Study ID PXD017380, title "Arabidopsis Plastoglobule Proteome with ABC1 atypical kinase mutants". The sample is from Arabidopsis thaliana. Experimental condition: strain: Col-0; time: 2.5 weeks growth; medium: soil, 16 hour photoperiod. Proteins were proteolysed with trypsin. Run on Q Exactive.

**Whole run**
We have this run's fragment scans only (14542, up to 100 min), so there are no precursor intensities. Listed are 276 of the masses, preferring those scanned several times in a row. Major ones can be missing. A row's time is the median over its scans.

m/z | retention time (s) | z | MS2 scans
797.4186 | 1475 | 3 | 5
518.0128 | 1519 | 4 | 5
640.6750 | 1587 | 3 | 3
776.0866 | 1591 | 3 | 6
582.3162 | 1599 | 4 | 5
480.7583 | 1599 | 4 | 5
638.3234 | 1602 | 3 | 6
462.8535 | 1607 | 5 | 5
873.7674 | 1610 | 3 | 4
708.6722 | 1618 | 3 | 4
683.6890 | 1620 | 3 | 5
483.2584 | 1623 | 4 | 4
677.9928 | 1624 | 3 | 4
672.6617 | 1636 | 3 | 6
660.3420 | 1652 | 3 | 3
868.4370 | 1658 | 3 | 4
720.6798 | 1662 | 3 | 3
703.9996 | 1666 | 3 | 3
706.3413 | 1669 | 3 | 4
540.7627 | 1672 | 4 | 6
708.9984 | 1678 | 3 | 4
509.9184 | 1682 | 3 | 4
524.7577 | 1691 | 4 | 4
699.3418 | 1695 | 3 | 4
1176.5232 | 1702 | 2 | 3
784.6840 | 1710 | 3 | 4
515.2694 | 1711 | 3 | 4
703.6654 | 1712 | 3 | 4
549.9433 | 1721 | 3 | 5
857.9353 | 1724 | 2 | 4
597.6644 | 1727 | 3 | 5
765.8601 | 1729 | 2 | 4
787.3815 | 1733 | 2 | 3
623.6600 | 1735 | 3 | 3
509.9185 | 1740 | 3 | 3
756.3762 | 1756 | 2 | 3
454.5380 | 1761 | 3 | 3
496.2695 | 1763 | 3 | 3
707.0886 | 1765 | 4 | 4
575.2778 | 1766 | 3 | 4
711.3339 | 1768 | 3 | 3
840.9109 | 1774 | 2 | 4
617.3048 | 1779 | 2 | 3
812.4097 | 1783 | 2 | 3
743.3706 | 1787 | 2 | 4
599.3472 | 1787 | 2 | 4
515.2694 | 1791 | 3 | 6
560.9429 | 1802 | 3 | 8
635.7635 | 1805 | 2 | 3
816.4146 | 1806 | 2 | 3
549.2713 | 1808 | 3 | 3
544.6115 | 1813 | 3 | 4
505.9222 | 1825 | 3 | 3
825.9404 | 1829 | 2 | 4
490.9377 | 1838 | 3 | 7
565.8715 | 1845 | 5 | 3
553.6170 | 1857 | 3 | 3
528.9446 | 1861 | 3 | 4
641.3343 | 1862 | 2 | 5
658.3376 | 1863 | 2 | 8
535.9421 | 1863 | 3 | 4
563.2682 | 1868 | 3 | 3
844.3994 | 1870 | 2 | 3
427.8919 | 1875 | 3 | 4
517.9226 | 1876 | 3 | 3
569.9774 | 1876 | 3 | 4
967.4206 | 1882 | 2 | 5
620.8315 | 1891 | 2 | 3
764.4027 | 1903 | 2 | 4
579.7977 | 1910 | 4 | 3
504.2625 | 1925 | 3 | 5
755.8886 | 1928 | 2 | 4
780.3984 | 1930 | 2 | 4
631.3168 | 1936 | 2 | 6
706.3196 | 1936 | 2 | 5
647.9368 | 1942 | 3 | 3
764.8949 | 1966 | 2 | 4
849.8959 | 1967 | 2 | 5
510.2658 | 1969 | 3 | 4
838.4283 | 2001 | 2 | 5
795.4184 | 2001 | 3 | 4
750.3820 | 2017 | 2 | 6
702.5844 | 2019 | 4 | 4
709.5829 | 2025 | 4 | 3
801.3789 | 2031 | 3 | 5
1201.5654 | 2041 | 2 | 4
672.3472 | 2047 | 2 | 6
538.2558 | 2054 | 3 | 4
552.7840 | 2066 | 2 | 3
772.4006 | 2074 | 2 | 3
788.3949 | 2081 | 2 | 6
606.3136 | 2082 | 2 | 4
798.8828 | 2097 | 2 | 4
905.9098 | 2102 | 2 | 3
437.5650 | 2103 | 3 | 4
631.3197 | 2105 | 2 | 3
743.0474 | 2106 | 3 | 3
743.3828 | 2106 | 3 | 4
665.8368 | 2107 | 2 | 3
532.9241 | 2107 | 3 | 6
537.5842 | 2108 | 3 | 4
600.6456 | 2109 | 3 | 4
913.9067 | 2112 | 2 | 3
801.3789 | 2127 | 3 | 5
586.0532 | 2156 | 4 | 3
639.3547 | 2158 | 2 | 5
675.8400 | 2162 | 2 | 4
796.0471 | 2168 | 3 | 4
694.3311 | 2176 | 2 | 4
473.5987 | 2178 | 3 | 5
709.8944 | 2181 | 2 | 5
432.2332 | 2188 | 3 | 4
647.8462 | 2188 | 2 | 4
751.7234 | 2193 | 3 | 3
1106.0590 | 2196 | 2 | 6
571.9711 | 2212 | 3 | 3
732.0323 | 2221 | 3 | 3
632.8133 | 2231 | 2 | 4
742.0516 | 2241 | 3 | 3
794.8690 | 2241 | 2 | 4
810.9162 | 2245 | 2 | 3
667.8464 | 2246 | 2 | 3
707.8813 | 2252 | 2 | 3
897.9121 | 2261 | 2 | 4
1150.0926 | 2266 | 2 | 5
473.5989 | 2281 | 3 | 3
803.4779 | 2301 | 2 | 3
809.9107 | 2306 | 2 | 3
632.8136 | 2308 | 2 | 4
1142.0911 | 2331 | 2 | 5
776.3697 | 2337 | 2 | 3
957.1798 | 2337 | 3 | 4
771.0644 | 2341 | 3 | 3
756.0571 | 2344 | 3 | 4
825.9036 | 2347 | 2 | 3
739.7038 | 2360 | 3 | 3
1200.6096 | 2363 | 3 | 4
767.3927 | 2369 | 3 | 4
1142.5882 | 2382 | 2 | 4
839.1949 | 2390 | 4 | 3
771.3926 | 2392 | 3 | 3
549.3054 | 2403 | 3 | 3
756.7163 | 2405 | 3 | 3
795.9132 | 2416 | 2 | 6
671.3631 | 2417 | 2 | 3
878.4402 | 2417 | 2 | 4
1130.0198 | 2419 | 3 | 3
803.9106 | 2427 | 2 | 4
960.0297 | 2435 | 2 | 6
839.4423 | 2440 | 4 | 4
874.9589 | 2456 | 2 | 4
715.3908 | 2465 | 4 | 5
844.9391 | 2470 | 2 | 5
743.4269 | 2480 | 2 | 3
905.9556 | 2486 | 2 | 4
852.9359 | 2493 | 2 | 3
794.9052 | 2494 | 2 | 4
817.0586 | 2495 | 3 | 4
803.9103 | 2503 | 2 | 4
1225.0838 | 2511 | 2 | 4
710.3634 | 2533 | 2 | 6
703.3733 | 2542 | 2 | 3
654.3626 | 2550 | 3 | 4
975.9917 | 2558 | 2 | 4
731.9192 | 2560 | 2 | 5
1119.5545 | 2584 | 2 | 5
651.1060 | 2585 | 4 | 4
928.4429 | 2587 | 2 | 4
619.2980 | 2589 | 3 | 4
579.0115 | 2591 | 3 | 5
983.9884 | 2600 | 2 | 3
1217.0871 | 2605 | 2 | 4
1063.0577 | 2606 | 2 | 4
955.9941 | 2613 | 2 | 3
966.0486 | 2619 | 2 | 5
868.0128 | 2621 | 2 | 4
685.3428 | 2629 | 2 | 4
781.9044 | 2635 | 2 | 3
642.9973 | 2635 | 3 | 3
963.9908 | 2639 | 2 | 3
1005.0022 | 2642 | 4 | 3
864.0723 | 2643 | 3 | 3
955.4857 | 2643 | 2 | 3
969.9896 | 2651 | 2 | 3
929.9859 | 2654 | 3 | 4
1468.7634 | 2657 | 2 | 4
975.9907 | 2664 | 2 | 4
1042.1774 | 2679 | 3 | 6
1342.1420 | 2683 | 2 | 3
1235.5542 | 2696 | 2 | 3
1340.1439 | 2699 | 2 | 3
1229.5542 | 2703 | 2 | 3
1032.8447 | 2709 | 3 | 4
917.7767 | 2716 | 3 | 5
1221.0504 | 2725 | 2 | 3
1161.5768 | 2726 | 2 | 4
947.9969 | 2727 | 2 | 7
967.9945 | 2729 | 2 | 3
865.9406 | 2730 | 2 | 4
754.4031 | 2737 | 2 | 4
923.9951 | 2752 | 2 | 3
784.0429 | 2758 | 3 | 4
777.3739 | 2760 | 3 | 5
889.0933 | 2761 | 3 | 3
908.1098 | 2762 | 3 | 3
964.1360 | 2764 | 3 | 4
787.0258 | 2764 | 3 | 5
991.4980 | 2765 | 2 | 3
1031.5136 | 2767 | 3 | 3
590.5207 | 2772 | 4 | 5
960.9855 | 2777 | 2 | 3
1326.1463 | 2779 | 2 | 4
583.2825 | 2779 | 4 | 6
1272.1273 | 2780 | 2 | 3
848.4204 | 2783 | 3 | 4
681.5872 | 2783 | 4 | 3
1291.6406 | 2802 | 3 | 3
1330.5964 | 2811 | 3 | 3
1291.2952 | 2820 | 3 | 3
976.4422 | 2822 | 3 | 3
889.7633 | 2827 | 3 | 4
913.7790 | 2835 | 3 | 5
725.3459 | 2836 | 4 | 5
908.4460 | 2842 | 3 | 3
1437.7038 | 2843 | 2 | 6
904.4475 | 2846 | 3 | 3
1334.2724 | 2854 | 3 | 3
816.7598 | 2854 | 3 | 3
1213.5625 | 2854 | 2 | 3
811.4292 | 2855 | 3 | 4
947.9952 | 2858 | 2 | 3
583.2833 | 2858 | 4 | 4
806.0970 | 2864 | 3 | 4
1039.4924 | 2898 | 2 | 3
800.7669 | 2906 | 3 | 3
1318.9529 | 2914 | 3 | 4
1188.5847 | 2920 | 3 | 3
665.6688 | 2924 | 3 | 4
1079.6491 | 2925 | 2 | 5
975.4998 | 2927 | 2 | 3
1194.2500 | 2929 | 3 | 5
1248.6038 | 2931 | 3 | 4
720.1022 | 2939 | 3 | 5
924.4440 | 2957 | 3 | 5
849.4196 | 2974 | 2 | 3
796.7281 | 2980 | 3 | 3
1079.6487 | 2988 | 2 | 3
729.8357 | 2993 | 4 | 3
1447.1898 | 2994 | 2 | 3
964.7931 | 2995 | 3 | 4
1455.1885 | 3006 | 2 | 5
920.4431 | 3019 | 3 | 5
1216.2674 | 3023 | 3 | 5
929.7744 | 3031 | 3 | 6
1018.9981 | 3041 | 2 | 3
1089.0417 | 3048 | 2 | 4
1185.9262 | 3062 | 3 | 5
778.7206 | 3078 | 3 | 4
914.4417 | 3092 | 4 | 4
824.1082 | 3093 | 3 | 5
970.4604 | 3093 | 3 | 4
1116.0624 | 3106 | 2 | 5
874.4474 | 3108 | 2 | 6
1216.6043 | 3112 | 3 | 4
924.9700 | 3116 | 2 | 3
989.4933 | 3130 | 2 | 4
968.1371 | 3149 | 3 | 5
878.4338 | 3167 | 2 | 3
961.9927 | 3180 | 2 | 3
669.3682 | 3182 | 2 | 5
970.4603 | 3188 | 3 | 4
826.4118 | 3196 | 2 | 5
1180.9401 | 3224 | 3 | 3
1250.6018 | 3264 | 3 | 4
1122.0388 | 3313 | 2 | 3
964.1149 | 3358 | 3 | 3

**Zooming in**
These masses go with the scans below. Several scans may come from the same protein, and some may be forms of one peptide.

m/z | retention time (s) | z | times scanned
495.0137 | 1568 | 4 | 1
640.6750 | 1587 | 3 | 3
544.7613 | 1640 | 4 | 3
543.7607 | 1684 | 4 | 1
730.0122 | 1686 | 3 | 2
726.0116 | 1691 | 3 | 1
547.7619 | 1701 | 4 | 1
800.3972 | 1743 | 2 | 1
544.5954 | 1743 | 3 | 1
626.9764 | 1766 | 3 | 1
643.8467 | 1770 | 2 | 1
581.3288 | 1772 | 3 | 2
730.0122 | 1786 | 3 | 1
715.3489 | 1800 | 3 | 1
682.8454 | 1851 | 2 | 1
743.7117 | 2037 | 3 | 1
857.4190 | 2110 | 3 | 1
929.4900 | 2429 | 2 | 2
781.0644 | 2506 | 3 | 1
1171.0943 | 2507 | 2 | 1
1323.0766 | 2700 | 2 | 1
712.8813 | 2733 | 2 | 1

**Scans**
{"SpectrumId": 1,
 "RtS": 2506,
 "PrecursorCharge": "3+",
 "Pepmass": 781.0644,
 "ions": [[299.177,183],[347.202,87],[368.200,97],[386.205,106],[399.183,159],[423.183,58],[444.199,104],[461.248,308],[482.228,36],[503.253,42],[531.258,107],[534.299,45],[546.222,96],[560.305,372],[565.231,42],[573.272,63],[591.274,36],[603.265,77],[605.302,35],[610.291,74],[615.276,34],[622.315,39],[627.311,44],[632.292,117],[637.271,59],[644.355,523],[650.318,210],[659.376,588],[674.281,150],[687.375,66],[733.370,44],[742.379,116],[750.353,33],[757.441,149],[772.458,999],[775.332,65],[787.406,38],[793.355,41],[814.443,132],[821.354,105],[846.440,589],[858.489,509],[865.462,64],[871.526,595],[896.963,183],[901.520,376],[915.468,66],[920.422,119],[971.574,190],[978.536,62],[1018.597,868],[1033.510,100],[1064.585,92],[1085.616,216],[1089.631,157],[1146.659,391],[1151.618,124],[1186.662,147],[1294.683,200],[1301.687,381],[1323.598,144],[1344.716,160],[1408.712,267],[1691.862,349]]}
Peptide matches:
1. NLASYTPSVDM[Oxidation]GAFVIVVNAEK (confidence 99%)
Protein: Large ribosomal subunit protein uL13c (RPL13, Q9SYL9)
Interpreted peaks: 299.18 (b_3); 386.21 (b_4); 531.26 (b_5-H2O); 546.22 (int PSVDM[Oxidation]); 560.31 (y_5); 650.32 (b_6); 659.38 (y_6); 772.46 (y_7); 814.44 (y_16-CH4SO^2+); 846.44 (y_16^2+); 871.53 (y_8); 896.96 (y_17^2+); 915.47 (b_9-H2O); 1018.60 (y_9); 1089.63 (y_10); 1146.66 (y_11); 1323.60 (b_13); 1344.72 (y_13-CH4SO); 1408.71 (y_13); 1691.86 (y_16)

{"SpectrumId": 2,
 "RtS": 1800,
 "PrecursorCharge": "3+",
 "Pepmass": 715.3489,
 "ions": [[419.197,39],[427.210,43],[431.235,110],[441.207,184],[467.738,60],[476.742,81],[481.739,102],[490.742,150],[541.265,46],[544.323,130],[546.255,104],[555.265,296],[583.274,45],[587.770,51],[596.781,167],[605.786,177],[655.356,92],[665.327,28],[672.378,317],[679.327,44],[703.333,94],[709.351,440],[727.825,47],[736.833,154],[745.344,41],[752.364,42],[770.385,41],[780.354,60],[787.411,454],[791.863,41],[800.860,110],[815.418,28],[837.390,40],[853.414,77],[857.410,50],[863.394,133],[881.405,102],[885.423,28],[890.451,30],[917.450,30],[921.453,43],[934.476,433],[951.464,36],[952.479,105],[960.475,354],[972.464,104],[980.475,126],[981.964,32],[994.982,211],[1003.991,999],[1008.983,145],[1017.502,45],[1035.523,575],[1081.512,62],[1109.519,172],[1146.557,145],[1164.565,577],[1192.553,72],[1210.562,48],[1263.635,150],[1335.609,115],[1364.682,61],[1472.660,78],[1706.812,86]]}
Peptide matches:
1. HSGRPGGMTVETFDQLQQR (confidence 99%)
Protein: Large ribosomal subunit protein uL13c (RPL13, Q9SYL9)
Interpreted peaks: 431.24 (y_3); 441.21 (b_9^2+); 467.74 (y_7^2+); 481.74 (b_10-H2O^2+); 490.74 (b_10^2+); 544.32 (y_4); 546.26 (b_11-H2O^2+); 555.27 (b_11^2+); 596.78 (b_12-H2O^2+); 605.79 (b_12^2+); 655.36 (y_5-NH3); 672.38 (y_5); 679.33 (b_13^2+); 709.35 (prec-H2O^3+); 727.83 (b_14-H2O^2+); 736.83 (b_14^2+); 752.36 (a_8); 770.39 (y_6-NH3); 780.35 (b_8); 787.41 (y_6); 791.86 (b_15-H2O^2+); 800.86 (b_15^2+); 853.41 (a_9); 857.41 (b_16^2+); 863.39 (b_9-H2O); 881.41 (b_9); 917.45 (y_7-NH3); 934.48 (y_7); 951.46 (y_17-H2O^2+); 952.48 (a_10); 960.48 (y_17^2+); 980.48 (b_10); 994.98 (y_18-H2O^2+); 1003.99 (y_18^2+); 1017.50 (y_8-H2O); 1035.52 (y_8); 1109.52 (b_11); 1146.56 (y_9-H2O); 1164.57 (y_9); 1192.55 (b_12-H2O); 1210.56 (b_12); 1263.64 (y_10); 1364.68 (y_11); 1472.66 (b_14); 1706.81 (y_15)

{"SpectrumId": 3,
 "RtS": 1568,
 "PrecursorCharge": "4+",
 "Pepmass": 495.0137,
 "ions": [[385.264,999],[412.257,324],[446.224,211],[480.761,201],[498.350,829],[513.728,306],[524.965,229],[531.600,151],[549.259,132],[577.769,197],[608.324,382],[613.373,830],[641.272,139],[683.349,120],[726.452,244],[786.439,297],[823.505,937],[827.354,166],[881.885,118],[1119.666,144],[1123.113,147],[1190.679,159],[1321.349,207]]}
Peptide matches:
1. GPDH[Carbamidomethyl]PHEAQKPLDLPIR (confidence 30%)
2. GPDHPH[Carbamidomethyl]EAQKPLDLPIR (confidence 30%)
3. GPDHPHEAQK[Carbamidomethyl]PLDLPIR (confidence 10%)
4. GPDHPHE[Carbamidomethyl]AQKPLDLPIR (confidence 5%)
Positional isomers that this scan does not fully resolve.
Protein: Large ribosomal subunit protein uL13c (RPL13, Q9SYL9), if the peptide is right
Interpreted peaks for the first candidate: 412.26 (y_7^2+); 480.76 (y_16^4+); 498.35 (y_4); 513.73 (b_9^2+); 531.60 (b_14^3+); 577.77 (b_10^2+); 608.32 (y_15^3+); 613.37 (y_5); 726.45 (y_6); 823.51 (y_7); 827.35 (b_7)

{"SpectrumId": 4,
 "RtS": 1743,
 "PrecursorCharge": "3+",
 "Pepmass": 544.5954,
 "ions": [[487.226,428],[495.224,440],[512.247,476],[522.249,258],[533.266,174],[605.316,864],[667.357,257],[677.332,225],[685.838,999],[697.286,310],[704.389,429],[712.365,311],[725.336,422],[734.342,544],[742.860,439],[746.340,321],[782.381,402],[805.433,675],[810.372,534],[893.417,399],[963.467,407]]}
Peptide matches:
1. FNGGGHVNHSIFW[Dioxidation]K (confidence 40%)
Protein: Superoxide dismutase [Mn] 1, mitochondrial (MSD1, O81235), if the peptide is right
Interpreted peaks: 495.22 (y_3-NH3); 512.25 (y_3); 677.33 (y_12-NH3^2+); 685.84 (y_12^2+); 712.37 (y_5); 734.34 (b_13-H2O^2+); 742.86 (y_13^2+); 963.47 (y_7)

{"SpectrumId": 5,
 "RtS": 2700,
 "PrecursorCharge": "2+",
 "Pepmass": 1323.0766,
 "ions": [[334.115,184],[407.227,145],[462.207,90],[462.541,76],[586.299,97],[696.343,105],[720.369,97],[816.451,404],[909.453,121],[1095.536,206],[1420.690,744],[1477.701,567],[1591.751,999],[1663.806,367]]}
Peptide matches:
1. WM[Oxidation]FDEEEANGPDIWNTTWYPK (confidence 90%)
Protein: Large ribosomal subunit protein uL13c (RPL13, Q9SYL9)
Interpreted peaks: 407.23 (y_3); 909.45 (y_7); 1095.54 (y_8); 1420.69 (y_11); 1477.70 (y_12); 1591.75 (y_13)

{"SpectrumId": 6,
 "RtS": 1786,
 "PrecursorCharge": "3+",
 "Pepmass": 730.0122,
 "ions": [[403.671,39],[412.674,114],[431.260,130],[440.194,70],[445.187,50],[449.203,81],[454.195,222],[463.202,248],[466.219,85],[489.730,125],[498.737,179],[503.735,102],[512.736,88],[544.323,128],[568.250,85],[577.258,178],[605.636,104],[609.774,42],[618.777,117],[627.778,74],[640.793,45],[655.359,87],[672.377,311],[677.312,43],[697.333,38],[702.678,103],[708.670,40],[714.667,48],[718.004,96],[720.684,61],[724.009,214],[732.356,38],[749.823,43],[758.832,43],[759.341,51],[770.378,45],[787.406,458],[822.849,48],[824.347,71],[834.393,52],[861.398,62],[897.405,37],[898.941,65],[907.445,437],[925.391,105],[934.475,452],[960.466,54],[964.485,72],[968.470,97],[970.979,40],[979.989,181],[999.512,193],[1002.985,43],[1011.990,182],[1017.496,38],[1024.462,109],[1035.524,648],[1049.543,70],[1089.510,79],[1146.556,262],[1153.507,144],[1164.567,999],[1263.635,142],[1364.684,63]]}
Against scan 2, this peptide measures about 43.99 Da heavier. The peaks in common include that scan's y_4, y_5, y_6, y_7, y_8, y_9, y_10 and y_11. Shifted by that mass, divided by the ion's charge: scan 2's b_8 to 824.35, b_9 to 925.39, b_9^2+ to 463.20, b_10 to 1024.46, b_10^2+ to 512.74.
Peptide matches:
1. [Formyl]-HSGRPGGM[Oxidation]TVETFDQLQQR (confidence 70%)
2. [Formyl]-HSGRP[Oxidation]GGMTVETFDQLQQR (confidence 10%)
3. HS[Formyl]GRPGGM[Oxidation]TVETFDQLQQR (confidence 5%)
Positional isomers that this scan does not fully resolve.
Protein: Large ribosomal subunit protein uL13c (RPL13, Q9SYL9)
Interpreted peaks for the first candidate: 403.67 (b_8-H2O^2+); 412.67 (b_8^2+); 454.20 (b_9-H2O^2+); 463.20 (b_9^2+); 466.22 (b_4); 503.74 (b_10-H2O^2+); 512.74 (b_10^2+); 544.32 (y_4); 568.25 (b_11-H2O^2+); 577.26 (b_11^2+); 618.78 (b_12-H2O^2+); 627.78 (b_12^2+); 655.36 (y_5-NH3); 672.38 (y_5); 677.31 (b_7); 724.01 (prec-H2O^3+); 749.82 (b_14-H2O^2+); 758.83 (b_14^2+); 759.34 (b_14^2+ isotope); 770.38 (y_6-NH3); 787.41 (y_6); 822.85 (b_15^2+); 824.35 (b_8); 861.40 (b_9-CH4SO); 897.41 (a_9); 925.39 (b_9); 934.48 (y_7); 960.47 (b_10-CH4SO); 968.47 (y_17^2+); 979.99 (y_18-CH4SO^2+); 1002.99 (y_18-H2O^2+); 1011.99 (y_18^2+); 1024.46 (b_10); 1035.52 (y_8); 1089.51 (b_11-CH4SO); 1146.56 (y_9-H2O); 1153.51 (b_11); 1164.57 (y_9); 1263.64 (y_10); 1364.68 (y_11)

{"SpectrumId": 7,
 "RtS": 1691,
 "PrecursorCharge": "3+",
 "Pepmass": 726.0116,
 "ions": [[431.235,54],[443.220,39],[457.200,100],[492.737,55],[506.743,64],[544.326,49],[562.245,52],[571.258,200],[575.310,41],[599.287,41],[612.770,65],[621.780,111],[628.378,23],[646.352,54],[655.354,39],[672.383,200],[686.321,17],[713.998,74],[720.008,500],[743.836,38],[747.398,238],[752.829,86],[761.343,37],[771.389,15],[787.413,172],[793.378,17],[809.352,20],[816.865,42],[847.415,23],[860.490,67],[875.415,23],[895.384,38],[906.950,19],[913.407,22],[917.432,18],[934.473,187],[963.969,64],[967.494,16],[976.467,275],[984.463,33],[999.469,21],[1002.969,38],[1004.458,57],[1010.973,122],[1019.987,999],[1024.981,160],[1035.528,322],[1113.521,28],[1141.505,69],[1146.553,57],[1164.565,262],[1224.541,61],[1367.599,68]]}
Against scan 2, this peptide measures about 31.99 Da heavier. Shared peaks include that scan's y_3, y_4, y_5, y_6, y_7, y_8 and y_9. Shifted by that mass, divided by the ion's charge: that scan's b_9 to 913.41, b_9^2+ to 457.20, b_10^2+ to 506.74, b_11 to 1141.51, b_11^2+ to 571.26.
Peptide matches:
1. HSGRPGGM[Dioxidation]TVETFDQLQQR (confidence 80%)
Protein: Large ribosomal subunit protein uL13c (RPL13, Q9SYL9), if the peptide is right
Interpreted peaks: 431.24 (y_3); 457.20 (b_9^2+); 506.74 (b_10^2+); 544.33 (y_4); 562.25 (b_11-H2O^2+); 571.26 (b_11^2+); 612.77 (b_12-H2O^2+); 621.78 (b_12^2+); 655.35 (y_5-NH3); 672.38 (y_5); 686.32 (b_13-H2O^2+); 720.01 (prec-H2O^3+); 743.84 (b_14-H2O^2+); 752.83 (b_14^2+); 787.41 (y_6); 816.87 (b_15^2+); 895.38 (b_9-H2O); 913.41 (b_9); 917.43 (y_7-NH3); 934.47 (y_7); 976.47 (y_17^2+); 1010.97 (y_18-H2O^2+); 1019.99 (y_18^2+); 1035.53 (y_8); 1141.51 (b_11); 1146.55 (y_9-H2O); 1164.57 (y_9); 1224.54 (b_12-H2O)

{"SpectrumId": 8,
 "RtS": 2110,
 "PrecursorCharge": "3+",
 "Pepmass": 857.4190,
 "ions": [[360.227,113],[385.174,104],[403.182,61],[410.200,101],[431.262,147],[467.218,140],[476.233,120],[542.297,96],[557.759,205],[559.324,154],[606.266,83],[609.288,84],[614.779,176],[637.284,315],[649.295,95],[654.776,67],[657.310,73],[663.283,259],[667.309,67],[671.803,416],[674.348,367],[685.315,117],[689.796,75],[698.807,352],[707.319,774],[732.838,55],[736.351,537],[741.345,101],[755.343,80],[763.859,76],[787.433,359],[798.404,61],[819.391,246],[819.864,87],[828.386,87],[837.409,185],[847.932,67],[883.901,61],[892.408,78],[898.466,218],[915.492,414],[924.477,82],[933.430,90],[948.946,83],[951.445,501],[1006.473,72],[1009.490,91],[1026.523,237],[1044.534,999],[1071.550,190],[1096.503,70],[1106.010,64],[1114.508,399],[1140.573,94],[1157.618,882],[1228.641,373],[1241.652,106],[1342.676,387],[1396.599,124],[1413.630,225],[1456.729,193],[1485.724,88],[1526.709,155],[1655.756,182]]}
Peptide matches:
1. HHQAYVTNYNNALEQLDQAVNK (confidence 99%)
Protein: Superoxide dismutase [Mn] 1, mitochondrial (MSD1, O81235)
Interpreted peaks: 360.23 (y_3); 385.17 (b_3-H2O); 403.18 (b_3); 410.20 (b_7-H2O^2+); 431.26 (y_4); 467.22 (b_8-H2O^2+); 476.23 (b_8^2+); 542.30 (y_5-NH3); 557.76 (b_9^2+); 559.32 (y_5); 606.27 (b_10-NH3^2+); 609.29 (a_5); 614.78 (b_10^2+); 637.28 (b_5); 657.31 (y_6-NH3); 663.28 (b_11-NH3^2+); 671.80 (b_11^2+); 674.35 (y_6); 698.81 (b_12-NH3^2+); 707.32 (b_12^2+); 736.35 (b_6); 755.34 (b_13-NH3^2+); 763.86 (b_13^2+); 787.43 (y_7); 819.39 (b_7-H2O); 819.86 (b_14-NH3^2+); 828.39 (b_14^2+); 837.41 (b_7); 883.90 (b_15-NH3^2+); 892.41 (b_15^2+); 898.47 (y_8-NH3); 915.49 (y_8); 933.43 (b_8-H2O); 948.95 (b_16^2+); 951.45 (b_8); 1006.47 (b_17^2+); 1026.52 (y_9-H2O); 1044.53 (y_9); 1096.50 (b_9-H2O); 1106.01 (b_19^2+); 1114.51 (b_9); 1140.57 (y_10-NH3); 1157.62 (y_10); 1228.64 (y_11); 1342.68 (y_12); 1396.60 (b_12-NH3); 1413.63 (b_12); 1456.73 (y_13); 1526.71 (b_13); 1655.76 (b_14)

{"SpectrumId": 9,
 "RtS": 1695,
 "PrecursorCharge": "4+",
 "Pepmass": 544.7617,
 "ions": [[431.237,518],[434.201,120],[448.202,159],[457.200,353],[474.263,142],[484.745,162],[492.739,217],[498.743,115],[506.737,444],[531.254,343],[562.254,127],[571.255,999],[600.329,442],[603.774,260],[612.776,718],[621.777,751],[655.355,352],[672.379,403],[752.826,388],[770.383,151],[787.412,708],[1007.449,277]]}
Peptide matches:
1. HSGRP[Oxidation]GGM[Oxidation]TVETFDQLQQR (confidence 30%)
Protein: Large ribosomal subunit protein uL13c (RPL13, Q9SYL9), if the peptide is right
Interpreted peaks: 431.24 (y_3); 448.20 (b_9-H2O^2+); 457.20 (b_9^2+); 506.74 (b_10^2+); 562.25 (b_11-H2O^2+); 571.26 (b_11^2+); 612.78 (b_12-H2O^2+); 621.78 (b_12^2+); 655.36 (y_5-NH3); 672.38 (y_5); 752.83 (b_14^2+); 770.38 (y_6-NH3); 787.41 (y_6)

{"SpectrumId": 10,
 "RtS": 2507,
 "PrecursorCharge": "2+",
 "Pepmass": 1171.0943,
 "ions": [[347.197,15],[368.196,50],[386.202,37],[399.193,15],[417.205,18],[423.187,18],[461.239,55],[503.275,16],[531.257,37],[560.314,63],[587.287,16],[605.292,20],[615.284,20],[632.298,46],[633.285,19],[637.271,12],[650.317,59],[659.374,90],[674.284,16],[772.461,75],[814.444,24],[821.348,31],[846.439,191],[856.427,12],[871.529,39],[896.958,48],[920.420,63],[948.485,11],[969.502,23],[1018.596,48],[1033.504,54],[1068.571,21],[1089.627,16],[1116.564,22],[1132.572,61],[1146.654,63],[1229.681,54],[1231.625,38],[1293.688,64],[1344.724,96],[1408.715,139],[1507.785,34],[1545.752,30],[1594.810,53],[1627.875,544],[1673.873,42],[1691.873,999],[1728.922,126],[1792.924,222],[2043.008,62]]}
Same neutral mass as scan 1, at another charge and at about the same time. Shared peaks include scan 1's y_8, y_9, y_10, y_11, y_13, y_16, y_16^2+ and y_17^2+.
Peptide matches:
1. NLASYTPSVDM[Oxidation]GAFVIVVNAEK (confidence 99%)
Protein: Large ribosomal subunit protein uL13c (RPL13, Q9SYL9)
Interpreted peaks: 347.20 (y_3); 368.20 (b_4-H2O); 386.20 (b_4); 423.19 (int ASYT); 461.24 (y_4); 531.26 (b_5-H2O); 560.31 (y_5); 632.30 (b_6-H2O); 633.29 (b_6-NH3); 650.32 (b_6); 659.37 (y_6); 772.46 (y_7); 814.44 (y_16-CH4SO^2+); 846.44 (y_16^2+); 871.53 (y_8); 896.96 (y_17^2+); 969.50 (y_18-H2O^2+); 1018.60 (y_9); 1089.63 (y_10); 1146.65 (y_11); 1293.69 (y_12); 1344.72 (y_13-CH4SO); 1408.72 (y_13); 1507.79 (y_14); 1594.81 (y_15); 1627.88 (y_16-CH4SO); 1673.87 (y_16-H2O); 1691.87 (y_16); 1728.92 (y_17-CH4SO); 1792.92 (y_17); 2043.01 (y_19)

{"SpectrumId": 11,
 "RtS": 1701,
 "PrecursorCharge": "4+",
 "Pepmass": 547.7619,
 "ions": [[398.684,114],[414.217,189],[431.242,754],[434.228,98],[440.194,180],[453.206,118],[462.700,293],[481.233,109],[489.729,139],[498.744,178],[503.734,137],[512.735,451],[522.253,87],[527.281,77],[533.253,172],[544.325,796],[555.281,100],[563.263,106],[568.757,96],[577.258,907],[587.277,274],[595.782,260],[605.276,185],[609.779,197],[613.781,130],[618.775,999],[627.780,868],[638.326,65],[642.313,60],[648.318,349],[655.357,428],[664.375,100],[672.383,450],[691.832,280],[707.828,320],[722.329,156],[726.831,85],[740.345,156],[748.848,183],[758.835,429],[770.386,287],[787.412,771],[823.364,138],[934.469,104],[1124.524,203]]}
Peptide matches:
1. HSGRPGGM[Oxidation]T[Formyl]VETFDQLQQR (confidence 15%)
2. [Formyl]-HSGRPGGM[Oxidation]TVETFDQLQQR (confidence 5%)
3. HS[Formyl]GRPGGM[Oxidation]TVETFDQLQQR (confidence 5%)
4. [Formyl]-HSGRP[Oxidation]GGMTVETFDQLQQR (confidence 5%)
Positional isomers that this scan does not fully resolve.
Protein: Large ribosomal subunit protein uL13c (RPL13, Q9SYL9), if the peptide is right
Interpreted peaks for the first candidate: 398.68 (b_8^2+); 414.22 (y_3-NH3); 431.24 (y_3); 503.73 (b_10-H2O^2+); 512.74 (b_10^2+); 544.33 (y_4); 568.76 (b_11-NH3^2+); 577.26 (b_11^2+); 618.78 (b_12-H2O^2+); 627.78 (b_12^2+); 655.36 (y_5-NH3); 672.38 (y_5); 758.84 (b_14^2+); 770.39 (y_6-NH3); 787.41 (y_6); 934.47 (y_7)

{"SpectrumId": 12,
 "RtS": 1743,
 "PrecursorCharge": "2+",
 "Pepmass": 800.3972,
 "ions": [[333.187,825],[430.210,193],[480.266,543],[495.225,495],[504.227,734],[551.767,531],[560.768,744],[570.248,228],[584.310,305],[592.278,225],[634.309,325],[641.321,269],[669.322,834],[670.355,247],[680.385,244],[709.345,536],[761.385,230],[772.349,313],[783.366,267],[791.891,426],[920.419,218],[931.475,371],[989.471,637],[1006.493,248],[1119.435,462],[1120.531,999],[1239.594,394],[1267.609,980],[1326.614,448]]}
Peptide matches:
1. FNGGGHVNHSIFWK (confidence 99%)
Protein: Superoxide dismutase [Mn] 1, mitochondrial (MSD1, O81235)
Interpreted peaks: 333.19 (y_2); 480.27 (y_3); 495.23 (b_10-H2O^2+); 504.23 (b_10^2+); 551.77 (b_11-H2O^2+); 560.77 (b_11^2+); 570.25 (b_6); 584.31 (y_9^2+); 634.31 (b_12^2+); 641.32 (y_11^2+); 669.32 (b_7); 680.39 (y_5); 783.37 (b_8); 791.89 (prec-NH3^2+); 920.42 (b_9); 931.48 (y_7); 1120.53 (b_11); 1267.61 (b_12)

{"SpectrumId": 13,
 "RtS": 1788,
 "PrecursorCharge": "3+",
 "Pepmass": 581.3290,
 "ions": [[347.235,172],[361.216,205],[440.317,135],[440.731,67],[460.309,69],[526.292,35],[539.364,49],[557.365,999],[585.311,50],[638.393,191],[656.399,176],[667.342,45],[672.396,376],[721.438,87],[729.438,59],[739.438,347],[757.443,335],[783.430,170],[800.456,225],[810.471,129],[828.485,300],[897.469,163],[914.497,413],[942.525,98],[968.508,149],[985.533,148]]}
Peptide matches:
1. KLVVDTTANQDPLVTK (confidence 99%)
Protein: Superoxide dismutase [Mn] 1, mitochondrial (MSD1, O81235)
Interpreted peaks: 347.24 (y_3); 440.32 (b_4); 460.31 (y_4); 539.36 (y_5-H2O); 557.37 (y_5); 585.31 (y_11-H2O^2+); 638.39 (b_6-H2O); 656.40 (b_6); 672.40 (y_6); 739.44 (b_7-H2O); 757.44 (b_7); 783.43 (y_7-NH3); 800.46 (y_7); 810.47 (b_8-H2O); 828.49 (b_8); 897.47 (y_8-NH3); 914.50 (y_8); 942.53 (b_9); 968.51 (y_9-NH3); 985.53 (y_9)

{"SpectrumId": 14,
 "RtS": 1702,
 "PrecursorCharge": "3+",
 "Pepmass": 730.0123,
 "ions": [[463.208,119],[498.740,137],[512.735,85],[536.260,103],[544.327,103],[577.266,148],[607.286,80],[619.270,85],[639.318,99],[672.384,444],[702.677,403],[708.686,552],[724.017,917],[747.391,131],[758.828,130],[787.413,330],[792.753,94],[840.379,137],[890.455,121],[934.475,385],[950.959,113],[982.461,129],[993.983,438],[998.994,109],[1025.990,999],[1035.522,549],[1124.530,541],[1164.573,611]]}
Peptide matches:
1. HSGRP[Oxidation]GGMT[Formyl]VETFDQLQQR (confidence 35%)
2. HSGRPGGM[Oxidation]T[Formyl]VETFDQLQQR (confidence 30%)
3. HS[Formyl]GRPGGM[Oxidation]TVETFDQLQQR (confidence 20%)
Positional isomers that this scan does not fully resolve.
Protein: Large ribosomal subunit protein uL13c (RPL13, Q9SYL9)
Interpreted peaks for the first candidate: 463.21 (b_9^2+); 512.74 (b_10^2+); 544.33 (y_4); 577.27 (b_11^2+); 619.27 (b_12-NH3^2+); 672.38 (y_5); 724.02 (prec-H2O^3+); 758.83 (b_14^2+); 787.41 (y_6); 934.48 (y_7); 982.46 (y_17^2+); 1025.99 (y_18^2+); 1035.52 (y_8); 1164.57 (y_9)

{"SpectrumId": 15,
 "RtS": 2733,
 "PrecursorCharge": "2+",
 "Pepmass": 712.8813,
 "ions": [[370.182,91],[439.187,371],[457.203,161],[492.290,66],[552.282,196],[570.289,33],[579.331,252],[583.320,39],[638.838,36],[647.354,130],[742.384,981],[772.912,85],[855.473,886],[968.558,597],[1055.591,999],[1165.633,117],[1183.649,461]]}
Peptide matches:
1. [Acetyl]-AQQSLIYSFVAR (confidence 99%)
Protein: Vesicle-associated membrane protein 721 (VAMP721, Q9ZTW3) (or a close relative)
Interpreted peaks: 457.20 (b_4); 492.29 (y_4); 552.28 (b_5-H2O); 570.29 (b_5); 579.33 (y_5); 583.32 (y_10-H2O^2+); 647.35 (y_11-H2O^2+); 742.38 (y_6); 855.47 (y_7); 968.56 (y_8); 1055.59 (y_9); 1165.63 (y_10-H2O); 1183.65 (y_10)

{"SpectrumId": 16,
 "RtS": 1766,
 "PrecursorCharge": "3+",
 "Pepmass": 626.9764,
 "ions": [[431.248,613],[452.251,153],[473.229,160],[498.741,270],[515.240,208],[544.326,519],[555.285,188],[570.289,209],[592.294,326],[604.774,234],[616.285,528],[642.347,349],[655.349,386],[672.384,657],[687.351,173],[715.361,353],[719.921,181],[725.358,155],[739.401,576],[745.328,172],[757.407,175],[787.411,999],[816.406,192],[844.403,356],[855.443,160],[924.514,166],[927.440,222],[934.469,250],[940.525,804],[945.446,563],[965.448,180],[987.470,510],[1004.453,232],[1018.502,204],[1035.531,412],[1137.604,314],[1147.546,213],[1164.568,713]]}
Relative to scan 2, the neutral mass is about 265.12 Da lighter. Recurring here: scan 2's y_4, y_5, y_6, y_7, y_8 and y_9. Moved by the same mass: that scan's b_8 to 515.24 (b_5 here), b_9 to 616.29 (b_6 here), b_10 to 715.36 (b_7 here), b_11 to 844.40 (b_8 here), b_12 to 945.45 (b_9 here).
Peptide matches:
1. RP[Oxidation]GGMTVETFDQLQQR (confidence 65%)
2. RPGGM[Oxidation]TVETFDQLQQR (confidence 30%)
Positional isomers that this scan does not fully resolve.
Protein: Large ribosomal subunit protein uL13c (RPL13, Q9SYL9)
Interpreted peaks for the first candidate: 473.23 (b_9^2+); 515.24 (b_5); 544.33 (y_4); 616.29 (b_6); 655.35 (y_5-NH3); 672.38 (y_5); 715.36 (b_7); 787.41 (y_6); 816.41 (a_8); 844.40 (b_8); 927.44 (b_9-H2O); 934.47 (y_7); 945.45 (b_9); 1018.50 (y_8-NH3); 1035.53 (y_8); 1147.55 (y_9-NH3); 1164.57 (y_9)

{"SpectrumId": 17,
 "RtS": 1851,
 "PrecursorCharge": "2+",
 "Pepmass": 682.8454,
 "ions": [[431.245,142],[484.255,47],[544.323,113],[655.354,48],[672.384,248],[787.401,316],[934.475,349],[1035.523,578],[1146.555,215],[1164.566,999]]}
Against scan 2, the neutral mass is about 779.35 Da lighter. Shared peaks include that scan's y_4, y_5, y_6, y_7, y_8 and y_9.
Peptide matches:
1. TVETFDQLQQR (confidence 99%)
Protein: Large ribosomal subunit protein uL13c (RPL13, Q9SYL9)
Interpreted peaks: 544.32 (y_4); 655.35 (y_5-NH3); 672.38 (y_5); 787.40 (y_6); 934.48 (y_7); 1035.52 (y_8); 1146.56 (y_9-H2O); 1164.57 (y_9)

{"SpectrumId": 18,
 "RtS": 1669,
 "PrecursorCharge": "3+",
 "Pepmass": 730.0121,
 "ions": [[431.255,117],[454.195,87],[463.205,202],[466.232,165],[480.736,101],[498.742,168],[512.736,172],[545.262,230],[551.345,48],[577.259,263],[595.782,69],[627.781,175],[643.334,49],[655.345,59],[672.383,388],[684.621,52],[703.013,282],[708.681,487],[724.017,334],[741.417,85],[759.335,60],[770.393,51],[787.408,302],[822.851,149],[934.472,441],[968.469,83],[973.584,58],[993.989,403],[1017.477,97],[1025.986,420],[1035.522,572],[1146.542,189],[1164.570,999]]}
Peptide matches:
1. HS[Formyl]GRP[Oxidation]GGMTVETFDQLQQR (confidence 45%)
2. HS[Formyl]GRPGGM[Oxidation]TVETFDQLQQR (confidence 35%)
3. HSGRPGGM[Oxidation]T[Formyl]VETFDQLQQR (confidence 5%)
Positional isomers that this scan does not fully resolve.
Protein: Large ribosomal subunit protein uL13c (RPL13, Q9SYL9)
Interpreted peaks for the first candidate: 454.20 (b_9-H2O^2+); 463.21 (b_9^2+); 512.74 (b_10^2+); 577.26 (b_11^2+); 627.78 (b_12^2+); 655.35 (y_5-NH3); 672.38 (y_5); 724.02 (prec-H2O^3+); 770.39 (y_6-NH3); 787.41 (y_6); 822.85 (b_15^2+); 934.47 (y_7); 968.47 (y_17^2+); 1017.48 (y_18-NH3^2+); 1025.99 (y_18^2+); 1035.52 (y_8); 1146.54 (y_9-H2O); 1164.57 (y_9)

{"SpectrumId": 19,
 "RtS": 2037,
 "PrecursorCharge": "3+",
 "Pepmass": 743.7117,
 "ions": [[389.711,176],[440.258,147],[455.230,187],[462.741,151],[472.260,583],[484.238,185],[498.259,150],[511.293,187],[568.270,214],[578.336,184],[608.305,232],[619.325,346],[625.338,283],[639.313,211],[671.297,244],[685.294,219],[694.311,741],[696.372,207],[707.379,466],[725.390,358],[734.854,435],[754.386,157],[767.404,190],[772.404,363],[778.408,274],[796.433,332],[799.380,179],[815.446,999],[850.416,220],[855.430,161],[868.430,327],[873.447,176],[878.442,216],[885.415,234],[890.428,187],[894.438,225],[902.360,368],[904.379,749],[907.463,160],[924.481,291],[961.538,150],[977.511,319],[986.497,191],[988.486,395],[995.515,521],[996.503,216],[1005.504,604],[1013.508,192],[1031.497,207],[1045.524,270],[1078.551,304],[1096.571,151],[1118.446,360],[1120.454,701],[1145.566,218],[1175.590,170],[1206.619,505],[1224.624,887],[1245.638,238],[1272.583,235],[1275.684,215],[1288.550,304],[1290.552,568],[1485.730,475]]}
Peptide matches:
1. EVKPAAEAQATQPGATIANFTN (confidence 90%)
Protein: Methionine aminopeptidase (AT9943_LOCUS1132, A0A7G2DUE0)
Interpreted peaks: 389.71 (b_8-H2O^2+); 462.74 (b_9^2+); 498.26 (b_10^2+); 568.27 (int PAAEAQ); 578.34 (b_6-H2O); 707.38 (b_7-H2O); 725.39 (b_7); 778.41 (b_8-H2O); 796.43 (b_8); 890.43 (y_9-H2O); 907.46 (b_9-NH3); 924.48 (b_9); 977.51 (b_10-H2O); 988.49 (y_10-NH3); 995.52 (b_10); 1005.50 (y_10); 1078.55 (b_11-H2O); 1096.57 (b_11); 1206.62 (b_12-H2O); 1224.62 (b_12)

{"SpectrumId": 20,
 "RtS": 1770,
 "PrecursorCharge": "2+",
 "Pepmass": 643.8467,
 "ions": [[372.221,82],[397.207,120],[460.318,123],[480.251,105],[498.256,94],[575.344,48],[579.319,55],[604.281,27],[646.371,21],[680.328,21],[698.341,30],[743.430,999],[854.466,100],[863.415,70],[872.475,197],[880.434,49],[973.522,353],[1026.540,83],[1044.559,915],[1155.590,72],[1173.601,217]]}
Peptide matches:
1. IEATEPADITVK (confidence 99%)
Protein: Expressed protein (At2g33845, Q8RYC3)
Interpreted peaks: 372.22 (y_7^2+); 397.21 (b_4-H2O); 460.32 (y_4); 498.26 (int PADIT); 575.34 (y_5); 743.43 (y_7); 854.47 (y_8-H2O); 872.48 (y_8); 973.52 (y_9); 1026.54 (y_10-H2O); 1044.56 (y_10); 1155.59 (y_11-H2O); 1173.60 (y_11)

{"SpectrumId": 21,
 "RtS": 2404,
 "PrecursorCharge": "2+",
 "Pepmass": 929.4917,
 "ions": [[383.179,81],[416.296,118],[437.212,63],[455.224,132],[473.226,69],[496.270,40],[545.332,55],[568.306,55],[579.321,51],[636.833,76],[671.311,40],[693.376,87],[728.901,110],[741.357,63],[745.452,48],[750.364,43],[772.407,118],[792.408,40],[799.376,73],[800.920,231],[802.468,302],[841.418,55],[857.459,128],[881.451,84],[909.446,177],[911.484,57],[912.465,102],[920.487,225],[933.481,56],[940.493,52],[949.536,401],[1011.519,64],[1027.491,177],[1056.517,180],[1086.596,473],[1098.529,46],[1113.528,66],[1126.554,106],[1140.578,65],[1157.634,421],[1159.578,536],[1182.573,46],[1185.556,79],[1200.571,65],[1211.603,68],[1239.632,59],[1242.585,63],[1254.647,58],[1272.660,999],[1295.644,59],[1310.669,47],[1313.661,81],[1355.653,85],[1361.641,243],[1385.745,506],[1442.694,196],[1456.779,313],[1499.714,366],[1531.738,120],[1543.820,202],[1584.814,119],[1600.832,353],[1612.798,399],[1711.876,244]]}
Peptide matches:
1. GSLGSAIDAHFGSLEGLVK (confidence 99%)
Protein: Superoxide dismutase [Mn] 1, mitochondrial (MSD1, O81235)
Interpreted peaks: 437.21 (int IDAH); 455.22 (b_10^2+); 545.33 (y_5); 568.31 (b_7-H2O); 579.32 (y_11^2+); 636.83 (y_12^2+); 693.38 (y_13^2+); 728.90 (y_14^2+); 741.36 (b_16-H2O^2+); 745.45 (y_7); 750.36 (b_16^2+); 772.41 (y_15^2+); 792.41 (y_16-NH3^2+); 800.92 (y_16^2+); 802.47 (y_8); 857.46 (y_17^2+); 881.45 (a_10); 909.45 (b_10); 920.49 (prec-H2O^2+); 949.54 (y_9); 1056.52 (b_11); 1086.60 (y_10); 1113.53 (b_12); 1157.63 (y_11); 1182.57 (b_13-H2O); 1200.57 (b_13); 1254.65 (y_12-H2O); 1272.66 (y_12); 1295.64 (b_14-H2O); 1313.66 (b_14); 1385.75 (y_13); 1442.69 (b_15); 1456.78 (y_14); 1499.71 (b_16); 1543.82 (y_15); 1584.81 (a_17); 1600.83 (y_16); 1612.80 (b_17); 1711.88 (b_18)

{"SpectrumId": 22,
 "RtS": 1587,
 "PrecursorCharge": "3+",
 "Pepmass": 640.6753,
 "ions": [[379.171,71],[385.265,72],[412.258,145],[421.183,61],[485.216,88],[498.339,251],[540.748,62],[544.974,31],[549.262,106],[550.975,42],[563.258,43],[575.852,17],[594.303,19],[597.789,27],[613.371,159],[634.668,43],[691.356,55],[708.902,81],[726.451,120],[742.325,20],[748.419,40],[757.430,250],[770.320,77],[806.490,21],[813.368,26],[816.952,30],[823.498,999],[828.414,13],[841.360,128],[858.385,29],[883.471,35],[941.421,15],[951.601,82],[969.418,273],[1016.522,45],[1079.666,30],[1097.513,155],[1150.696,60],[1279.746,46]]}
Peptide matches:
1. GPDHPHEAQKPLDLPIR (confidence 99%)
Protein: Large ribosomal subunit protein uL13c (RPL13, Q9SYL9)
Interpreted peaks: 412.26 (y_7^2+); 421.18 (b_8^2+); 485.22 (b_9^2+); 498.34 (y_4); 540.75 (b_10-NH3^2+); 549.26 (b_10^2+); 550.98 (y_14^3+); 563.26 (int PHEAQ); 575.85 (y_10^2+); 597.79 (b_11^2+); 613.37 (y_5); 634.67 (prec-H2O^3+); 691.36 (int PHEAQK); 708.90 (y_12^2+); 726.45 (y_6); 742.33 (a_7); 748.42 (y_13-H2O^2+); 757.43 (y_13^2+); 770.32 (b_7); 806.49 (y_7-NH3); 813.37 (a_8); 816.95 (y_14-H2O^2+); 823.50 (y_7); 841.36 (b_8); 883.47 (y_15^2+); 941.42 (a_9); 951.60 (y_8); 969.42 (b_9); 1079.67 (y_9); 1097.51 (b_10); 1150.70 (y_10); 1279.75 (y_11)

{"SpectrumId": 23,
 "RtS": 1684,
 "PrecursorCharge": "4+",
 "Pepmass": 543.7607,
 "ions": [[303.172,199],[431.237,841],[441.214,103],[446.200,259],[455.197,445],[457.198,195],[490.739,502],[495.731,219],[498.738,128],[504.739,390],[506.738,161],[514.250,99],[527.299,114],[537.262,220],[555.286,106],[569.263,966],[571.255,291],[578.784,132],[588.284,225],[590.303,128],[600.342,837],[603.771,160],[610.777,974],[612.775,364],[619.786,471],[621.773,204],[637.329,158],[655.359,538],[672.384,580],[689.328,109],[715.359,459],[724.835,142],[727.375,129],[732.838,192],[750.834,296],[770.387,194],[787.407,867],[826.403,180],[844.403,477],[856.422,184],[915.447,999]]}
Peptide matches:
1. [Formyl]-HSGRPGGMTVETFDQLQQR (confidence 15%)
2. HS[Formyl]GRPGGMTVETFDQLQQR (confidence 15%)
3. HSGRPGGMT[Formyl]VETFDQLQQR (confidence 5%)
Positional isomers that this scan does not fully resolve.
Protein: Large ribosomal subunit protein uL13c (RPL13, Q9SYL9), if the peptide is right
Interpreted peaks for the first candidate: 303.17 (y_2); 431.24 (y_3); 446.20 (b_9-H2O^2+); 455.20 (b_9^2+); 495.73 (b_10-H2O^2+); 504.74 (b_10^2+); 527.30 (y_4-NH3); 569.26 (b_11^2+); 610.78 (b_12-H2O^2+); 619.79 (b_12^2+); 655.36 (y_5-NH3); 672.38 (y_5); 750.83 (b_14^2+); 770.39 (y_6-NH3); 787.41 (y_6)

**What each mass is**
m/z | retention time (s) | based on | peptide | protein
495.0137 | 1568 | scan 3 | GPDH[Carbamidomethyl]PHEAQKPLDLPIR (only a guess) | RPL13, if the peptide is right
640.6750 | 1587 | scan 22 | GPDHPHEAQKPLDLPIR | RPL13
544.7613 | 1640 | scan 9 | HSGRP[Oxidation]GGM[Oxidation]TVETFDQLQQR (only a guess) | RPL13, if the peptide is right
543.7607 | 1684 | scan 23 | [Formyl]-HSGRPGGMTVETFDQLQQR (only a guess) | RPL13, if the peptide is right
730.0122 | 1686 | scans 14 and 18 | HS[Formyl]GRP[Oxidation]GGMTVETFDQLQQR (site uncertain) | RPL13
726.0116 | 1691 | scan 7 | HSGRPGGM[Dioxidation]TVETFDQLQQR (uncertain) | RPL13, if the peptide is right
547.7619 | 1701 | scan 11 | HSGRPGGM[Oxidation]T[Formyl]VETFDQLQQR (only a guess) | RPL13, if the peptide is right
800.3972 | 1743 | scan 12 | FNGGGHVNHSIFWK | MSD1
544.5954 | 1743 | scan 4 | FNGGGHVNHSIFW[Dioxidation]K (only a guess) | MSD1, if the peptide is right
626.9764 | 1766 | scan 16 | RP[Oxidation]GGMTVETFDQLQQR (site uncertain) | RPL13
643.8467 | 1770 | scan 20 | IEATEPADITVK | Expressed protein (Q8RYC3)
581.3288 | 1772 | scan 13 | KLVVDTTANQDPLVTK | MSD1
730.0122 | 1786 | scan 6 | [Formyl]-HSGRPGGM[Oxidation]TVETFDQLQQR (site uncertain) | RPL13
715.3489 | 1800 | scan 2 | HSGRPGGMTVETFDQLQQR | RPL13
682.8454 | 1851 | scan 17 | TVETFDQLQQR | RPL13
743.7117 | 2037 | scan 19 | EVKPAAEAQATQPGATIANFTN | Methionine aminopeptidase (A0A7G2DUE0)
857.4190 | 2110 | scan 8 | HHQAYVTNYNNALEQLDQAVNK | MSD1
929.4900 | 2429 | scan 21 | GSLGSAIDAHFGSLEGLVK | MSD1
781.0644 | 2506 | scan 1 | NLASYTPSVDM[Oxidation]GAFVIVVNAEK | RPL13
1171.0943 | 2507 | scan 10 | NLASYTPSVDM[Oxidation]GAFVIVVNAEK | RPL13
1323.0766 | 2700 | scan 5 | WM[Oxidation]FDEEEANGPDIWNTTWYPK | RPL13
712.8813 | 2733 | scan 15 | [Acetyl]-AQQSLIYSFVAR | VAMP721 (or a close relative)

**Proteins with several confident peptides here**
- Scans 1, 2, 5, 6, 10, 14, 16, 17, 18 and 22: 6 peptides of Large ribosomal subunit protein uL13c (RPL13, Q9SYL9). These scans cover residues 74-94, 130-151, 167-185 and 217-233 of its 241 residues. Scans 3, 7, 9, 11 and 23 may belong here too.
- Scans 8, 12, 13 and 21: 4 peptides of Superoxide dismutase [Mn] 1, mitochondrial (MSD1, O81235). These scans cover residues 59-80, 95-108, 123-141 and 166-181 of its 231 residues. Scan 4 may belong here too.